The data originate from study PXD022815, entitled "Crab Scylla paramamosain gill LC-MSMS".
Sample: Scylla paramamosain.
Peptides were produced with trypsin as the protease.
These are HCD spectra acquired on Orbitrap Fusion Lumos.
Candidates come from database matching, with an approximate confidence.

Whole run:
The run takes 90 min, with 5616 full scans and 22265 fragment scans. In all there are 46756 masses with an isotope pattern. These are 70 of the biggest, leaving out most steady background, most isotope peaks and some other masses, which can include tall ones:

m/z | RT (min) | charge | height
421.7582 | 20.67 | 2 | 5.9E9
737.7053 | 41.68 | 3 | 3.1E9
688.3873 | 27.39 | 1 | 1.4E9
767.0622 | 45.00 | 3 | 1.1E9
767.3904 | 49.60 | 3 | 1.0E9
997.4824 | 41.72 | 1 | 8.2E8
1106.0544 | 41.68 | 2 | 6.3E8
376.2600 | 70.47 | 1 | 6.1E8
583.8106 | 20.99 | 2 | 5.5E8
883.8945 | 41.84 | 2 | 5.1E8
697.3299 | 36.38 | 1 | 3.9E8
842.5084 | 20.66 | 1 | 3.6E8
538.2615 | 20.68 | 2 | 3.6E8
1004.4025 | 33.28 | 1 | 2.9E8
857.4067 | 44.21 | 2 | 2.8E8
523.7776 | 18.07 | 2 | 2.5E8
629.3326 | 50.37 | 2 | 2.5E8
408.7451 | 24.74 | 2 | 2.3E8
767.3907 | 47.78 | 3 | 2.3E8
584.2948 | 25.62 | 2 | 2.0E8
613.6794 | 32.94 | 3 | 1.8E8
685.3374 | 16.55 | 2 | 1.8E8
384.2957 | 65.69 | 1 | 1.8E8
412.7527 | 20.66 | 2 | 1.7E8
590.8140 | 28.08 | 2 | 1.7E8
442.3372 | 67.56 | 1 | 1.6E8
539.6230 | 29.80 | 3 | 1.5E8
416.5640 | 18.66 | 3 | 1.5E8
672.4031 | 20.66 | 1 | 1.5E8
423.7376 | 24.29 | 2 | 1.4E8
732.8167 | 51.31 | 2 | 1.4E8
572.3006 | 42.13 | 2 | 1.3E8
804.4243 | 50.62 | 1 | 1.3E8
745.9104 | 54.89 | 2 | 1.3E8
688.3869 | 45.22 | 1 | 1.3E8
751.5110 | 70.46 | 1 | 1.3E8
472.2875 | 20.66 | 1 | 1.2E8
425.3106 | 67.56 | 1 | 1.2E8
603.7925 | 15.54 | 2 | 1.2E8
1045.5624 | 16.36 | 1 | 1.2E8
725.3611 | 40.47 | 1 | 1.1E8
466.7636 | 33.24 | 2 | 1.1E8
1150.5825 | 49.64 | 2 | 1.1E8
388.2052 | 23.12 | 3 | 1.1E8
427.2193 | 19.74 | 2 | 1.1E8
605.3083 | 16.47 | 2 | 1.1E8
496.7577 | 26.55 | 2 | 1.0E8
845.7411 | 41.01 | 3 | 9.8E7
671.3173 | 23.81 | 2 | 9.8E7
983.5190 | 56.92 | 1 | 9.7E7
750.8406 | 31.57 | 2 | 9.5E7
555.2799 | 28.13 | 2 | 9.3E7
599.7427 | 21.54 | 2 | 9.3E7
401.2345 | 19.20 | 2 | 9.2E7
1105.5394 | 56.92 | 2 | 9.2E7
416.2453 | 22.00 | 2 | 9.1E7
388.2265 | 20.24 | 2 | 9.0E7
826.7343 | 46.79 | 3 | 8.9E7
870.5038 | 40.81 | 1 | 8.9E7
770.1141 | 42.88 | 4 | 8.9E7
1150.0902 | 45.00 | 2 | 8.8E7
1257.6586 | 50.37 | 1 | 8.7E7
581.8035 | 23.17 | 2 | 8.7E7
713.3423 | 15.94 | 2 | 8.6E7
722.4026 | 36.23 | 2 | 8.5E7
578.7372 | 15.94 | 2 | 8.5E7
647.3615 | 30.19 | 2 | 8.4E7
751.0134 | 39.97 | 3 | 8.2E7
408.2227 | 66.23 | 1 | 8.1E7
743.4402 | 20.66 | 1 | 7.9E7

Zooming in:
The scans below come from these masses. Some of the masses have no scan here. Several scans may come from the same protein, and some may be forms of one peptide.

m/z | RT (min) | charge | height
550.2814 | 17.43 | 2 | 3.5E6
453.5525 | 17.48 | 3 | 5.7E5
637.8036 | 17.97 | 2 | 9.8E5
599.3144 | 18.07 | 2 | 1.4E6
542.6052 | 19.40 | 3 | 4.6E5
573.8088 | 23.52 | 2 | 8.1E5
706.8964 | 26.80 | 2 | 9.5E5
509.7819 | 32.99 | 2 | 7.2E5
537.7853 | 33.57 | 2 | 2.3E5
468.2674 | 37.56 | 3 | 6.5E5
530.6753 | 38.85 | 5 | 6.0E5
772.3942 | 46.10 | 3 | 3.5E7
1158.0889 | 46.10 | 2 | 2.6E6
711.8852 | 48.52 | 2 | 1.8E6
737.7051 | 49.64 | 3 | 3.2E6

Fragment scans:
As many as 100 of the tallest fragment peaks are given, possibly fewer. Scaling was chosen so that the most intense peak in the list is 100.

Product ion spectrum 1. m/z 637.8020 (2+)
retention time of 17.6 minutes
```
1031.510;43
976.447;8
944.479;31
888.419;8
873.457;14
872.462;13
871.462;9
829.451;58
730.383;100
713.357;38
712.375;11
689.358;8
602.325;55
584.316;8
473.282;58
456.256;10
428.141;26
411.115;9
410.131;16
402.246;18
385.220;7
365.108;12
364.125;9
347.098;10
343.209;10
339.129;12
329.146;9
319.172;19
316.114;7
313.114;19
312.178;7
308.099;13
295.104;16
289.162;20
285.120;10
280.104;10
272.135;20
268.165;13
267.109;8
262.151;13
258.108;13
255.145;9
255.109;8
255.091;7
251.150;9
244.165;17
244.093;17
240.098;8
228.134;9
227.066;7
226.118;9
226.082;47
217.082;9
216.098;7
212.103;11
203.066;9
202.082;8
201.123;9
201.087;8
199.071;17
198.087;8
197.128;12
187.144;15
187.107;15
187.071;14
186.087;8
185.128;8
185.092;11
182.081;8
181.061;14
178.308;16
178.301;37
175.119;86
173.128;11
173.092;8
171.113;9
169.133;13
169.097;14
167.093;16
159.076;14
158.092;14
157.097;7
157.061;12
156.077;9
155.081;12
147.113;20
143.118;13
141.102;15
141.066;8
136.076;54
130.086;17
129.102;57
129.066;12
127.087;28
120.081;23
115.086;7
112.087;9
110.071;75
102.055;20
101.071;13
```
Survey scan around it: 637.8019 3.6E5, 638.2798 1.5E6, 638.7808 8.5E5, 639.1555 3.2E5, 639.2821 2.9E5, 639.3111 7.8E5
Sequence: ENSDVQEALNR
Probability: 99%
From: Cytochrome b-c1 complex subunit 7 (O3P69_011198, A0AAW0SWE5)
Peak labels:
101.07,immonium Q
102.06,a1
112.09,immonium R-NH3
158.09,y1-NH3
173.09,internal-EA-CO
175.12,y1
185.13,internal-AL
201.09,internal-EA
202.08,internal-NS
203.07,internal-SD
216.10,a2
226.08,b2-H2O
227.07,b2-NH3
228.13,internal-VQ
240.10,internal-QE-H2O
244.09,b2
258.11,internal-QE
272.14,y2-NH3
289.16,y2
313.11,b3-H2O
329.15,internal-QEA
385.22,y3-NH3
402.25,y3
428.14,b4-H2O
456.26,y4-NH3
473.28,y4
584.32,y5-H2O
602.33,y5
712.38,y6-H2O
713.36,y6-NH3
730.38,y6
829.45,y7
944.48,y8
1031.51,y9

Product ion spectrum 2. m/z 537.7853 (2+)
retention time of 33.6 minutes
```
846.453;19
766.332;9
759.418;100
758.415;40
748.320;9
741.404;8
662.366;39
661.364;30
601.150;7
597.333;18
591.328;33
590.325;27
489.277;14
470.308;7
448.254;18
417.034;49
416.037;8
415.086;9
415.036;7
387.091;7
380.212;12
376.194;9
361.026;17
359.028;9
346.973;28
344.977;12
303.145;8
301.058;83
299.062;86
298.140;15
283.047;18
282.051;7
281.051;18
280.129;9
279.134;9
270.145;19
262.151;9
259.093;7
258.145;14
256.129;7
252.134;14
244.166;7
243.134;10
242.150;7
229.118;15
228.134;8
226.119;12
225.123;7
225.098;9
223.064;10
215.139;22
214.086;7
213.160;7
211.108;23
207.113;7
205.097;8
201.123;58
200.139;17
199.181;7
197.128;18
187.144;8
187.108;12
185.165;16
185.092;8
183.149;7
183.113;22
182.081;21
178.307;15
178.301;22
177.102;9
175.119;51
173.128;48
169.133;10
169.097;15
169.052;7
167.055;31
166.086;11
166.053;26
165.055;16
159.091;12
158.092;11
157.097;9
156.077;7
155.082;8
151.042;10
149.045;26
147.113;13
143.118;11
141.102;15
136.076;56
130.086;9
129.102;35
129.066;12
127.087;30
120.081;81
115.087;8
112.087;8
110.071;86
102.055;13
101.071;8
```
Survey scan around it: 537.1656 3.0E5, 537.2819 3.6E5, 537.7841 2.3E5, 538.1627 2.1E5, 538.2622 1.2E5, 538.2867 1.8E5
Sequence: no confident match

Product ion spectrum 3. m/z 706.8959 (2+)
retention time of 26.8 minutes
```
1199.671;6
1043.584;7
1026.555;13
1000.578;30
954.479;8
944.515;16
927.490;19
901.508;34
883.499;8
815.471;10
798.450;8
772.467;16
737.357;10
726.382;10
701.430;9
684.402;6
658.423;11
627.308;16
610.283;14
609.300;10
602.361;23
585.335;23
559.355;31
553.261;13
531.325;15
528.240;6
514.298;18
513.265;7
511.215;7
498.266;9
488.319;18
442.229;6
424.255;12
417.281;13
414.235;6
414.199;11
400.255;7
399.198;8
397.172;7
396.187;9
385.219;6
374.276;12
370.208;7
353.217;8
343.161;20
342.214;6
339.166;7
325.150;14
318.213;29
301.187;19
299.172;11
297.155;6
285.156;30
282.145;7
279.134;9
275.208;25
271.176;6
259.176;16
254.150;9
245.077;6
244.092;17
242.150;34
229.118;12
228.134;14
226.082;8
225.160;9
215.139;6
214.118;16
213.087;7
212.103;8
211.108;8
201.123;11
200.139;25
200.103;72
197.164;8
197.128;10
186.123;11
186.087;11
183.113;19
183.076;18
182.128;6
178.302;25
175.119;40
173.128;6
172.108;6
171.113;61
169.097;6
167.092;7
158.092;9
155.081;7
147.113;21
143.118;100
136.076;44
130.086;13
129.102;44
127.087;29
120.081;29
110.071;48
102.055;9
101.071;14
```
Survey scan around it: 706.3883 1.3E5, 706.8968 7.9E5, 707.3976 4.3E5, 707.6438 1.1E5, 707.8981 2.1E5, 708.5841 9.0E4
Sequence: GIAQVENVANVK[Carbamyl]K
Probability: 90%
From: Alpha-1,4 glucan phosphorylase (O3P69_009645, A0AAW0SUC6)
Peak labels:
101.07,immonium Q
102.06,immonium E
129.10,y1-H2O
130.09,y1-NH3
143.12,a2
147.11,y1
171.11,b2
242.15,b3
285.16,internal-NVA
299.17,internal-AQV
301.19,y2-NH3
318.21,y2
325.15,internal-VEN-H2O
342.21,a4
343.16,internal-VEN
370.21,b4
385.22,internal-NVK[Carbamyl]
399.20,internal-NVAN
400.26,y3-NH3
414.20,internal-ENVA
417.28,y3
442.23,internal-VENV
514.30,y4-NH3
531.33,y4
585.34,y5-NH3
602.36,y5
684.40,y6-NH3
701.43,y6
798.45,y7-NH3
815.47,y7
927.49,y8-NH3
944.52,y8
1026.56,y9-NH3
1043.58,y9

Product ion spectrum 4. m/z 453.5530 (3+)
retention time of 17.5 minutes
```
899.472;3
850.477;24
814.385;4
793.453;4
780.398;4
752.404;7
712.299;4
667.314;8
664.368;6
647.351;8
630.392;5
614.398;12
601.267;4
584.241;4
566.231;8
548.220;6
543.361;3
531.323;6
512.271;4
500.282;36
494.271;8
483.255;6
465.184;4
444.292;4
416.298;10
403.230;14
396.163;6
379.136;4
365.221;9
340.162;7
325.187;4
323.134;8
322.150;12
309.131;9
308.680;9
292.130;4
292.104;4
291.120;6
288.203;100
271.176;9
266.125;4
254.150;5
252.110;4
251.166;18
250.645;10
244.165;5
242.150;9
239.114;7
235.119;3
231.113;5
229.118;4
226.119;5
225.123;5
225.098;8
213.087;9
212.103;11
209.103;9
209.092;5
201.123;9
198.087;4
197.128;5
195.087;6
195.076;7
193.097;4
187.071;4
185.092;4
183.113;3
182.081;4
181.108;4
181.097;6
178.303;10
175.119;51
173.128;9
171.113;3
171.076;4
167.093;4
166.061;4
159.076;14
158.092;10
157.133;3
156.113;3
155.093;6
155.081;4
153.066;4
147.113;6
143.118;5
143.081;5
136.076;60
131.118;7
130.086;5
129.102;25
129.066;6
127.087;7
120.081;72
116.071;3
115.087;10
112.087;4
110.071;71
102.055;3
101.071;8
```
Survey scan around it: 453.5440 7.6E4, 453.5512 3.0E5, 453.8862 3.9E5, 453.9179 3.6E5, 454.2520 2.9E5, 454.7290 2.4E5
Sequence: GNHSSTQFPDLR
Probability: 99%
From: Malate dehydrogenase (O3P69_013232, A0AAW0TZ56)
Peak labels:
101.07,immonium Q
110.07,immonium H
112.09,immonium R-NH3
120.08,immonium F
158.09,y1-NH3
175.12,y1
185.09,internal-PD-CO
201.12,internal-DL-CO
213.09,internal-PD
225.10,internal-HS
229.12,internal-DL
250.65,y4^2+
252.11,internal-NH
271.18,y2-NH3
288.20,y2
291.12,b3-H2O
292.10,b3-NH3
309.13,b3
379.14,b4-NH3
396.16,b4
403.23,y3
465.18,b5-H2O
483.26,y4-NH3
500.28,y4
566.23,b6-H2O
584.24,b6
647.35,y5
712.30,b7

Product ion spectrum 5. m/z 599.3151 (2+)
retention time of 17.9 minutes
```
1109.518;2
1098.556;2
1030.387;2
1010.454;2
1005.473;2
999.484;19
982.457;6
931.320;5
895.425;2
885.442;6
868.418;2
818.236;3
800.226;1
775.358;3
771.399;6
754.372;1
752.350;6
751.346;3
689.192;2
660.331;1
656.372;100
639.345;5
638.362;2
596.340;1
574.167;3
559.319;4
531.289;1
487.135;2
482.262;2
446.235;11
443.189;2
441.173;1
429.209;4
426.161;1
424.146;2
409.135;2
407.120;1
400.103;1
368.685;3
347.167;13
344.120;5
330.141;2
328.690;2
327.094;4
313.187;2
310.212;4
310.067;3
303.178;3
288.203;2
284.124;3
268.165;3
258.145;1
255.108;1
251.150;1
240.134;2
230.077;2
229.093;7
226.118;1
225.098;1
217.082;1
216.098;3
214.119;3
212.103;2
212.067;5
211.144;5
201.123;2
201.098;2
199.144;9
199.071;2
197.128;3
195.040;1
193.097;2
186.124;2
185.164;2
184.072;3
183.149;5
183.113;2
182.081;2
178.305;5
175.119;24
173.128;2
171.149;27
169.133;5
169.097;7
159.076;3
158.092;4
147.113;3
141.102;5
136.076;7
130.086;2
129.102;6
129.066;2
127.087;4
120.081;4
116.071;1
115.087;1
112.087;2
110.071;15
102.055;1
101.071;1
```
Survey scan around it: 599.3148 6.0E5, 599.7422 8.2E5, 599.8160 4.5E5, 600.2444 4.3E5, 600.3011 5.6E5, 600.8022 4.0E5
Sequence: VVNNDPIVGDR
Probability: 99%
From: Alpha-1,4 glucan phosphorylase (O3P69_009645, A0AAW0SUC6)
Peak labels:
112.09,immonium R-NH3
158.09,y1-NH3
171.15,a2
175.12,y1
183.15,internal-PI-CO
186.12,internal-VN-CO
199.14,b2
201.10,internal-NN-CO
211.14,internal-PI
214.12,internal-VN
229.09,internal-NN
230.08,internal-ND
310.21,internal-PIV
313.19,b3
328.69,y6^2+
330.14,y3-NH3
344.12,internal-NND
347.17,y3
429.21,y4-NH3
441.17,internal-NNDP
443.19,internal-VNND
446.24,y4
482.26,internal-PIVGD
559.32,y5
638.36,y6-H2O
639.35,y6-NH3
656.37,y6
754.37,y7-NH3
771.40,y7
868.42,y8-NH3
885.44,y8
982.46,y9-NH3
999.48,y9
1098.56,y10

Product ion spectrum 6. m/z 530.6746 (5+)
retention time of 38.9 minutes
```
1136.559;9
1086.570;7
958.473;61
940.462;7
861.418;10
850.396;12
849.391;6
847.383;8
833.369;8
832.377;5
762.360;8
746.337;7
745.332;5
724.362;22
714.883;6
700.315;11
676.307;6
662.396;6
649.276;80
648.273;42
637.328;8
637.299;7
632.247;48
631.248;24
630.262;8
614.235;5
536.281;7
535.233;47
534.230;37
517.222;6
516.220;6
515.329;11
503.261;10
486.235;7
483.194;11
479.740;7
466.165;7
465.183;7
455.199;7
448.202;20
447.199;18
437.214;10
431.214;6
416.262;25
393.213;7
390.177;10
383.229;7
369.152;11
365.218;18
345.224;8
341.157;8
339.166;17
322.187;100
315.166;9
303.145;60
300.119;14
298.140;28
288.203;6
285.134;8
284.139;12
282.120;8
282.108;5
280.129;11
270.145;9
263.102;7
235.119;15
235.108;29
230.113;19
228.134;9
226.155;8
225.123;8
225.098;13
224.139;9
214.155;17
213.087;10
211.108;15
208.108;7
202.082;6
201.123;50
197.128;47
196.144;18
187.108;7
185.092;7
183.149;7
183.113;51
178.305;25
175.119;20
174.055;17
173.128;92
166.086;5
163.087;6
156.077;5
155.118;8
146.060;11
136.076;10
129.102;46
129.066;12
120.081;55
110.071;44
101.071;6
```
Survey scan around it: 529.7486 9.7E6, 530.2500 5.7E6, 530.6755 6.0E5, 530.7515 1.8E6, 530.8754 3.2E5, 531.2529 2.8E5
Sequence: not identified

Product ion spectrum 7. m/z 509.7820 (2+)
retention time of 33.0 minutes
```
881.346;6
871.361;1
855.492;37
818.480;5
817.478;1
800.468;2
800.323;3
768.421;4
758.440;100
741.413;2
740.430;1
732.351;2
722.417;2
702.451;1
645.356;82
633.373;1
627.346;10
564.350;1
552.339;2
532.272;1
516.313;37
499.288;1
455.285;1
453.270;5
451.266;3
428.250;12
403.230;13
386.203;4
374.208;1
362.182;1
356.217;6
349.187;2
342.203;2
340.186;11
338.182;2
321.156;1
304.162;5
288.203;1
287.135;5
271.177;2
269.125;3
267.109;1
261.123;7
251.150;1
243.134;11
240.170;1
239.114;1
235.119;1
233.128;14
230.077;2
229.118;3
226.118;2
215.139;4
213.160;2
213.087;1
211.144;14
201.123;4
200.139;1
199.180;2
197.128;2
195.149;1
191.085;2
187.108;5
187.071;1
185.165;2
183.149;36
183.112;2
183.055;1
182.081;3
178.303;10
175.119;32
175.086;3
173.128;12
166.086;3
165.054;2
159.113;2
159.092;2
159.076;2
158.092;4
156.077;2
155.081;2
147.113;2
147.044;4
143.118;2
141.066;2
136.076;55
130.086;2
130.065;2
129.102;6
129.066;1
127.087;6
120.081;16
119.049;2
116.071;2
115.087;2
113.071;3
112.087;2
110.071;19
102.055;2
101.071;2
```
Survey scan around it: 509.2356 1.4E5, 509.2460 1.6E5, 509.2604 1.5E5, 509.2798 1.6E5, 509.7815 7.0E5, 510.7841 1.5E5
Sequence: YPLEEVIR
Probability: 50%
Other candidates: PYLEEVIR (prob. 25%); something unlisted (prob. 25%)
These differ by one swap of neighbours.
Peak labels (first sequence):
102.06,immonium E
112.09,immonium R-NH3
136.08,immonium Y
158.09,y1-NH3
175.12,y1
183.15,internal-PL-CO
185.17,internal-VI-CO
201.12,internal-EV-CO
211.14,internal-PL
213.16,internal-VI
215.14,internal-LE-CO
229.12,internal-EV
233.13,a2
243.13,internal-LE
261.12,b2
271.18,y2-NH3
288.20,y2
340.19,internal-PLE
342.20,internal-EVI
374.21,b3
428.25,y7^2+
499.29,y4-NH3
516.31,y4
627.35,y5-H2O
645.36,y5
740.43,y6-H2O
741.41,y6-NH3
758.44,y6
855.49,y7

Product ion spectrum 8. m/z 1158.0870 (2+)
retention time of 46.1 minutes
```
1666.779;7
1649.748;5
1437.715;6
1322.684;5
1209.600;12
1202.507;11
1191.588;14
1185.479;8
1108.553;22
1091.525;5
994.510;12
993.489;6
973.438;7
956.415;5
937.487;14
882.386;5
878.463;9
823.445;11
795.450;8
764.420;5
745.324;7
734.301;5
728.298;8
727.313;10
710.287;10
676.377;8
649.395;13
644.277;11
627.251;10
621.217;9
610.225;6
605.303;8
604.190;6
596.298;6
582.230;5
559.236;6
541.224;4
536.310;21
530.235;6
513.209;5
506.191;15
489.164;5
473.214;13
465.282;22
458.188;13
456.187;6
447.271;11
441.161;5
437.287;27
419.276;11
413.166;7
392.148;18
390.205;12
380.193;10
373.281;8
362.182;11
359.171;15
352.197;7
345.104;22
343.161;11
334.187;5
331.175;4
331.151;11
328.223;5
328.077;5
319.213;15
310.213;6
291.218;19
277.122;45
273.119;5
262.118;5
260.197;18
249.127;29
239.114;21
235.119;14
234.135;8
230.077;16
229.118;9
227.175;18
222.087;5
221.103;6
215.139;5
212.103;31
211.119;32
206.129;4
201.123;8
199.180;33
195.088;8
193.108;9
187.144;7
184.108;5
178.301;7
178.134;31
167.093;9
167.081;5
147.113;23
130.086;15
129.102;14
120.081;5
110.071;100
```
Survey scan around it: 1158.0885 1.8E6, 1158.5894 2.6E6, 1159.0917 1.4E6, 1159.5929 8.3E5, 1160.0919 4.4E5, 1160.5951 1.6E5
Sequence: IITHPNFNGNTLDNDIM[Dioxidation]LIK
Probability: 90%
From: Trypsin (P00761, Sus scrofa), a common contaminant
Peak labels:
110.07,immonium H
120.08,immonium F
129.10,y1-H2O
130.09,y1-NH3
147.11,y1
199.18,a2
227.18,b2
260.20,y2
273.12,internal-GNT
310.21,b3-H2O
328.22,b3
334.19,internal-ITH-H2O
343.16,internal-LDN
345.10,internal-DND
352.20,internal-ITH
359.17,internal-PNF
373.28,y3
390.21,internal-IM[Dioxidation]L
392.15,internal-DIM[Dioxidation]
437.29,a4
447.27,b4-H2O
458.19,internal-LDND
465.28,b4
473.21,internal-PNFN
506.19,internal-NDIM[Dioxidation]
530.24,internal-PNFNG
536.31,y4
596.30,b11-H2O^2+
605.30,b11^2+
644.28,internal-PNFNGN
649.40,y5
676.38,b6
764.42,y6
795.45,a7
823.45,b7
878.46,y7
937.49,b8
993.49,y8
994.51,b9
1091.53,b10-NH3
1108.55,b10
1191.59,b11-H2O
1209.60,b11
1322.68,b12
1437.72,b13
1649.75,b15-NH3
1666.78,b15

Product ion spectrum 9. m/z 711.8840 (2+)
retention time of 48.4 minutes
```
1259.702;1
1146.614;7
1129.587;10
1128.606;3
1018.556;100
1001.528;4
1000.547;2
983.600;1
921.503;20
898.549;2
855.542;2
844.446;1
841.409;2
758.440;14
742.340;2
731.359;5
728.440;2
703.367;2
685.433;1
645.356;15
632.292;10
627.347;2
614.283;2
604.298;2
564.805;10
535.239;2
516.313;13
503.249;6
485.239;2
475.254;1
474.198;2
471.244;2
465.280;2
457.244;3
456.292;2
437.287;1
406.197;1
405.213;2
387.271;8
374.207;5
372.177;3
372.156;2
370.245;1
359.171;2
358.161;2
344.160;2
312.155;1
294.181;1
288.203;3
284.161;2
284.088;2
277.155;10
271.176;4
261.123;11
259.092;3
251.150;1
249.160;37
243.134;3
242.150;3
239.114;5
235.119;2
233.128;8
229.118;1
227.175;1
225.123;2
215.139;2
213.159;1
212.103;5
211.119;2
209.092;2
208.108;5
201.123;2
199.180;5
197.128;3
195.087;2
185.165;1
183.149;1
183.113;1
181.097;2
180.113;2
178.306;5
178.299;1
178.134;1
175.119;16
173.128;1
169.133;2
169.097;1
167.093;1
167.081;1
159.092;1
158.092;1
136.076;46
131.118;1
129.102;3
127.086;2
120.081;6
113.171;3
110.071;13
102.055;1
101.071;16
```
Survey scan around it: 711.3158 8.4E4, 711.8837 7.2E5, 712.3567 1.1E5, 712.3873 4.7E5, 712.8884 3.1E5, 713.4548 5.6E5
Sequence: YLQPYLEEVIR
Probability: 99%
From: Cytochrome b-c1 complex subunit 7 (O3P69_011198, A0AAW0SWE5)
Peak labels:
101.07,immonium Q
102.06,immonium E
136.08,immonium Y
158.09,y1-NH3
175.12,y1
185.17,internal-VI-CO
201.12,internal-EV-CO
213.16,internal-VI
215.14,internal-LE-CO
225.12,internal-LE-H2O
229.12,internal-EV
233.13,internal-PY-CO
242.15,internal-LQ
243.13,internal-LE
249.16,a2
259.09,internal-EE
261.12,internal-PY
271.18,y2-NH3
277.16,b2
288.20,y2
358.16,internal-EEV
370.25,y3-NH3
372.18,internal-LEE
374.21,internal-PYL
387.27,y3
405.21,b3
406.20,internal-YLE
471.24,internal-LEEV
485.24,b4-NH3
503.25,internal-PYLE
516.31,y4
535.24,internal-YLEE
564.81,y9-H2O^2+
627.35,y5-H2O
632.29,internal-PYLEE
645.36,y5
703.37,precursor-NH3^2+
731.36,internal-PYLEEV
758.44,y6
921.50,y7
1000.55,y8-H2O
1001.53,y8-NH3
1018.56,y8
1128.61,y9-H2O
1129.59,y9-NH3
1146.61,y9
1259.70,y10

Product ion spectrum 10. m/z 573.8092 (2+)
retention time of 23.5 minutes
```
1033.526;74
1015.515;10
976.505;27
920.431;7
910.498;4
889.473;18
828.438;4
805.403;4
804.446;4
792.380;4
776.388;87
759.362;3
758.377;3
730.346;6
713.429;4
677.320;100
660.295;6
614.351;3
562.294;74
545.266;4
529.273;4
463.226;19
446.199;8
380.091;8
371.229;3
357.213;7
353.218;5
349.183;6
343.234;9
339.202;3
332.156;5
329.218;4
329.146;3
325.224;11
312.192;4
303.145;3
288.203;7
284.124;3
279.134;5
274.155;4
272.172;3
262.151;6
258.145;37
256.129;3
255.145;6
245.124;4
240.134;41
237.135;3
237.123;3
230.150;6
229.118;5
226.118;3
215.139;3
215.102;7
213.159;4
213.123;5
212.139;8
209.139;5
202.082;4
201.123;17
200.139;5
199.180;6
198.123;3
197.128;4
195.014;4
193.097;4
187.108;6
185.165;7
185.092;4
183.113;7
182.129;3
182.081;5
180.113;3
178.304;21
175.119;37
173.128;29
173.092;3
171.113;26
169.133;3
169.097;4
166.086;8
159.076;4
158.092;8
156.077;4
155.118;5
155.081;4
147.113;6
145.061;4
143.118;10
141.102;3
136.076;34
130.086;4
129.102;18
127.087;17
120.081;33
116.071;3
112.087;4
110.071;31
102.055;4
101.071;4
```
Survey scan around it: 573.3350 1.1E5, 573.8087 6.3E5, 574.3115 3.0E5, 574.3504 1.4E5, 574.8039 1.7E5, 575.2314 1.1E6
Sequence: IGSLVDVNSSR
Probability: 99%
From: Mago nashi (O3P69_017646, A0AAW0TY34)
Peak labels:
112.09,immonium R-NH3
143.12,a2
145.06,internal-GS
158.09,y1-NH3
171.11,b2
173.13,internal-SL-CO
175.12,y1
183.11,internal-SL-H2O
185.17,internal-LV-CO
187.11,internal-VD-CO
201.12,internal-SL
202.08,internal-NS
213.16,internal-LV
215.10,internal-VD
230.15,a3
240.13,b3-H2O
245.12,y2-NH3
258.15,b3
262.15,y2
329.15,internal-DVN
332.16,y3-NH3
343.23,a4
349.18,y3
353.22,b4-H2O
357.21,internal-GSLV
371.23,b4
446.20,y4-NH3
463.23,y4
545.27,y5-NH3
562.29,y5
660.30,y6-NH3
677.32,y6
758.38,y7-H2O
759.36,y7-NH3
776.39,y7
889.47,y8
976.51,y9
1015.52,y10-H2O
1033.53,y10

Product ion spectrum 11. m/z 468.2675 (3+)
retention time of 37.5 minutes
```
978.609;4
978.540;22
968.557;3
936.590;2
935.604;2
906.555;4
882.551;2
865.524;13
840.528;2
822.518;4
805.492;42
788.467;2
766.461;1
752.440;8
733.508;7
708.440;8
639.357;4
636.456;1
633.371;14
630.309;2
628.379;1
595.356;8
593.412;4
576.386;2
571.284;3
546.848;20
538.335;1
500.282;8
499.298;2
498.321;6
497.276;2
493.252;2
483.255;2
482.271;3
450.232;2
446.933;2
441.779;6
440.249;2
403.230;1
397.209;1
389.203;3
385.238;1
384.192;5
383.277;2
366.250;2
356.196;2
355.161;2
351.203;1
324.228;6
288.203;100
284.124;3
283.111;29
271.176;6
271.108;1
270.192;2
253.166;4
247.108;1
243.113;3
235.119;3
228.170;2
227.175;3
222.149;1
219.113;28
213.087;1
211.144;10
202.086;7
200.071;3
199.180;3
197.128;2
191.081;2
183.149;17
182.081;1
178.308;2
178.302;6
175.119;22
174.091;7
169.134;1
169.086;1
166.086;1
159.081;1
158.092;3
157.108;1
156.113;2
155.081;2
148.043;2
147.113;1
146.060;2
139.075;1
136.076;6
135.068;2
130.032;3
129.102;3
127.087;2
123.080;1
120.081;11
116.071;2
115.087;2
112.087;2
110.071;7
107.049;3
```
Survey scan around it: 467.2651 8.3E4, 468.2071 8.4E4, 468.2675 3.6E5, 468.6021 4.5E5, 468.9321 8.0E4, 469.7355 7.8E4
Sequence: M[Oxidation]YPILLRPDLR
Probability: 99%
From: SMB domain-containing protein (O3P69_007354, A0AAW0V5N7)
Peak labels:
112.09,immonium R-NH3
136.08,immonium Y
157.11,y1-H2O
158.09,y1-NH3
175.12,y1
183.15,internal-PI-CO
199.18,internal-IL-CO
211.14,internal-PI
213.09,internal-PD
227.18,internal-IL
247.11,b2-CH4SO
270.19,y2-H2O
271.18,y2-NH3
283.11,a2
288.20,y2
324.23,internal-PIL
383.28,internal-LLR
385.24,y6^2+
403.23,y3
441.78,y7^2+
446.93,precursor-CH4SO^3+
482.27,y4-H2O
483.26,y4-NH3
498.32,y8^2+
500.28,y4
538.34,y9-NH3^2+
546.85,y9^2+
593.41,internal-PILLR
628.38,y10^2+
639.36,y5-NH3
752.44,y6-NH3
865.52,y7-NH3
882.55,y7
978.61,y8-NH3

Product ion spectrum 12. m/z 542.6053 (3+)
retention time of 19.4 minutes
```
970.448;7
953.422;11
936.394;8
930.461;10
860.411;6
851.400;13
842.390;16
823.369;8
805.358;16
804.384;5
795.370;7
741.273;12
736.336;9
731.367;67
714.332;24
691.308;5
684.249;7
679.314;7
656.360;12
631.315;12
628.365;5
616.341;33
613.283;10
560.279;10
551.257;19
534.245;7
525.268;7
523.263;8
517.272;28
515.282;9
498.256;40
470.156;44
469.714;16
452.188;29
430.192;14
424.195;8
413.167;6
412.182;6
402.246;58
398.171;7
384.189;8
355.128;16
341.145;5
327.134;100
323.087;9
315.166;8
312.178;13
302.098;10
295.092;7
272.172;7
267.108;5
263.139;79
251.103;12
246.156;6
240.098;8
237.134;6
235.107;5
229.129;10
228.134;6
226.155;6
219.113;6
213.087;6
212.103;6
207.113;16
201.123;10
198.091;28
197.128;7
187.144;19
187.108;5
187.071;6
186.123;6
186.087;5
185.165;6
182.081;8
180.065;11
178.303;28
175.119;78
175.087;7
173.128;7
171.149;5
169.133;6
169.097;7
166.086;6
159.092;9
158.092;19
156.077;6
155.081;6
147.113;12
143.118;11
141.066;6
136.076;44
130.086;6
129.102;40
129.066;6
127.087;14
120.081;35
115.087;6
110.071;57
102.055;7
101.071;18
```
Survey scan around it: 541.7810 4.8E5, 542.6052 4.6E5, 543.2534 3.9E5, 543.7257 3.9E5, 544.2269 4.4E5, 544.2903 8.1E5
Sequence: KGEDLIQQTDWHR
Probability: 99%
From: Single-stranded DNA-binding protein, mitochondrial (O3P69_001634, A0AAW0UZR4)
Peak labels:
101.07,immonium Q
102.06,immonium E
110.07,immonium H
158.09,y1-NH3
159.09,immonium W
169.10,b2-NH3
175.12,y1
186.12,b2
263.14,b5-H2O^2+
302.10,internal-GED
312.18,y2
315.17,b3
412.18,b4-H2O
413.17,b4-NH3
430.19,b4
498.26,y3
525.27,b5-H2O
613.28,y4
628.37,a6
656.36,b6
714.33,y5
842.39,y6
953.42,y7-NH3
970.45,y7

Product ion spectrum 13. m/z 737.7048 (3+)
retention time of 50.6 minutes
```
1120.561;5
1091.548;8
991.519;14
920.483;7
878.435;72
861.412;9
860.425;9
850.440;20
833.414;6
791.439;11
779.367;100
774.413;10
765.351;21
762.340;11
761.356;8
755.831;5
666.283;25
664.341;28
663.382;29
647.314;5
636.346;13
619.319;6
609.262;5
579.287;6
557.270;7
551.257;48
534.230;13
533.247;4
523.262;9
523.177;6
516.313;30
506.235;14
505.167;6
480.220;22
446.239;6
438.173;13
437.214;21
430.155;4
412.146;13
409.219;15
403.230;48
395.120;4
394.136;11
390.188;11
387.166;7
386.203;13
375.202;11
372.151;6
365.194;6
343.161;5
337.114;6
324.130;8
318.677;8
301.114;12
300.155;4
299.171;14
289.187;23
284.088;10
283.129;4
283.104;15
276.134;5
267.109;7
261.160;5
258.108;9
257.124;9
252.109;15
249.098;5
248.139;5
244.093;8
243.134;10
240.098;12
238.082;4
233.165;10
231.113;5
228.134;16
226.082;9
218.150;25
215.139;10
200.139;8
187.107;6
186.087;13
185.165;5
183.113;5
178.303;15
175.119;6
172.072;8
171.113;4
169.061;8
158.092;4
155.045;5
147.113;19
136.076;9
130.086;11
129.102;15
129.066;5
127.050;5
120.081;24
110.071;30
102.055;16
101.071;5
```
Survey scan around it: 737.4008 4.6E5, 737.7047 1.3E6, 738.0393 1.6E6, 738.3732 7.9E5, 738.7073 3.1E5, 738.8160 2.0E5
Sequence: LGEHNIDVLEGNEQFINAAK
Probability: 99%
From: Trypsin (P00761, Sus scrofa), a common contaminant
Peak labels:
101.07,immonium Q
102.06,immonium E
110.07,immonium H
120.08,immonium F
129.10,y1-H2O
130.09,y1-NH3
147.11,y1
158.09,internal-NA-CO
171.11,b2
172.07,internal-GN
186.09,internal-NA
200.14,y2-H2O
215.14,internal-LE-CO
218.15,y2
226.08,internal-NE-H2O
228.13,internal-NI
233.17,internal-FI-CO
240.10,internal-EQ-H2O
243.13,internal-LE
244.09,internal-NE
249.10,internal-EH-H2O
252.11,internal-HN
257.12,internal-NAA
258.11,internal-EQ
261.16,internal-FI
267.11,internal-EH
276.13,b5^2+
283.10,internal-EGN-H2O
289.19,y3
299.17,internal-INA
300.16,b3
301.11,internal-EGN
324.13,internal-GEH
343.16,internal-NID
365.19,internal-HNI
372.15,internal-NEQ
375.20,internal-FIN
386.20,y4-NH3
390.19,b7^2+
403.23,y4
409.22,a4
430.16,internal-EGNE
437.21,b4
438.17,internal-GEHN
446.24,internal-FINA
480.22,internal-HNID
516.31,y5
523.26,a5
533.25,b5-H2O
534.23,b5-NH3
551.26,b5
636.35,a6
647.31,b6-NH3
663.38,y6
664.34,b6
761.36,b7-H2O
762.34,b7-NH3
774.41,y7-NH3
779.37,b7
791.44,y7
850.44,a8
860.43,b8-H2O
861.41,b8-NH3
878.44,b8
920.48,y8
991.52,b9
1091.55,y10
1120.56,b10

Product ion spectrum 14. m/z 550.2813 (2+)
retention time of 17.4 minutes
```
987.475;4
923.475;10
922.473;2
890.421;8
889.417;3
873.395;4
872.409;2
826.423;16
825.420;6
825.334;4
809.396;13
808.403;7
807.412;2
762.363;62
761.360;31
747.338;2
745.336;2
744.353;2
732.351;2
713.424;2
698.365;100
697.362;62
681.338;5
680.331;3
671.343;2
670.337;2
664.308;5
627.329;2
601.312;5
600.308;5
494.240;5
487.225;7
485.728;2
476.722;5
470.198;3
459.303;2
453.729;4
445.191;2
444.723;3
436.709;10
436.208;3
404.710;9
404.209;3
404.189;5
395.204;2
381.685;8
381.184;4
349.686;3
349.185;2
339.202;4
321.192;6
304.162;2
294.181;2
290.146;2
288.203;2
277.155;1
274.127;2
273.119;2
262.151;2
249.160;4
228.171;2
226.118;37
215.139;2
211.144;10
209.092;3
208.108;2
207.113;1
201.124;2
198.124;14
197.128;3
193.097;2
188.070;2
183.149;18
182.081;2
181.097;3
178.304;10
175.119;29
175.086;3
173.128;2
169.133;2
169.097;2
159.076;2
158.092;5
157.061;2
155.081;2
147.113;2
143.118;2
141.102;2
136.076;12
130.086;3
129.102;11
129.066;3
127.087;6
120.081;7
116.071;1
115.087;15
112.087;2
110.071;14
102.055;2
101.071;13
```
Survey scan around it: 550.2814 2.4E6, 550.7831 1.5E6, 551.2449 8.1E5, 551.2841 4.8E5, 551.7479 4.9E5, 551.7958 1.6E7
Sequence: LPQPIM[Oxidation]NDR
Probability: 99%
From: Cytochrome b-c1 complex subunit 7 (O3P69_011198, A0AAW0SWE5)
Peak labels:
101.07,immonium Q
112.09,immonium R-NH3
158.09,y1-NH3
175.12,y1
183.15,a2
211.14,b2
273.12,y2-NH3
290.15,y2
321.19,b3-H2O
339.20,b3
349.19,y6-CH4SO^2+
381.18,y6^2+
404.19,y3
436.21,y7-H2O^2+
487.23,y4-CH4SO
600.31,y5-CH4SO
664.31,y5
697.36,y6-CH4SO
761.36,y6
825.42,y7-CH4SO
889.42,y7
922.47,y8-CH4SO

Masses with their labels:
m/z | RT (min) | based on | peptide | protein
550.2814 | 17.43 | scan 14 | LPQPIM[Oxidation]NDR | Cytochrome b-c1 complex subunit 7 (A0AAW0SWE5)
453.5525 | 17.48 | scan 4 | GNHSSTQFPDLR | Malate dehydrogenase (A0AAW0TZ56)
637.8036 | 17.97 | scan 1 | ENSDVQEALNR | Cytochrome b-c1 complex subunit 7 (A0AAW0SWE5)
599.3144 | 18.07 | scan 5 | VVNNDPIVGDR | Alpha-1,4 glucan phosphorylase (A0AAW0SUC6)
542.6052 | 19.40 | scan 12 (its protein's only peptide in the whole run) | KGEDLIQQTDWHR | Single-stranded DNA-binding protein, mitochondrial (A0AAW0UZR4) (rests on one peptide)
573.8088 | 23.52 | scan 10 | IGSLVDVNSSR | Mago nashi (A0AAW0TY34)
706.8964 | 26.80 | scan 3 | GIAQVENVANVK[Carbamyl]K | Alpha-1,4 glucan phosphorylase (A0AAW0SUC6)
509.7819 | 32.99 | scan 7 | YPLEEVIR (only a guess) | -
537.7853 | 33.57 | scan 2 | unlabelled | -
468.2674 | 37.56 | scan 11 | M[Oxidation]YPILLRPDLR | SMB domain-containing protein (A0AAW0V5N7)
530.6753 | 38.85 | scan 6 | unlabelled | -
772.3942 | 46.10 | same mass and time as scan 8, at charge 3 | IITHPNFNGNTLDNDIM[Dioxidation]LIK | Trypsin (P00761) of Sus scrofa, a contaminant
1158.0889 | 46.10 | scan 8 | IITHPNFNGNTLDNDIM[Dioxidation]LIK | Trypsin (P00761) of Sus scrofa, a contaminant
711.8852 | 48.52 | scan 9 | YLQPYLEEVIR | Cytochrome b-c1 complex subunit 7 (A0AAW0SWE5)
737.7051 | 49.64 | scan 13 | LGEHNIDVLEGNEQFINAAK | Trypsin (P00761) of Sus scrofa, a contaminant

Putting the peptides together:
- Scans 1, 9 and 14: 3 peptides of Cytochrome b-c1 complex subunit 7 (O3P69_011198, A0AAW0SWE5). These scans cover residues 40-59 and 93-103 of its 114 residues.
- Scans 3 and 5: 2 peptides of Alpha-1,4 glucan phosphorylase (O3P69_009645, A0AAW0SUC6). These scans cover residues 18-30 and 630-640 of its 849 residues.
- Scans 8 and 13: 2 peptides of Trypsin (P00761, Sus scrofa), a common contaminant. These scans cover residues 58-97 of its 231 residues.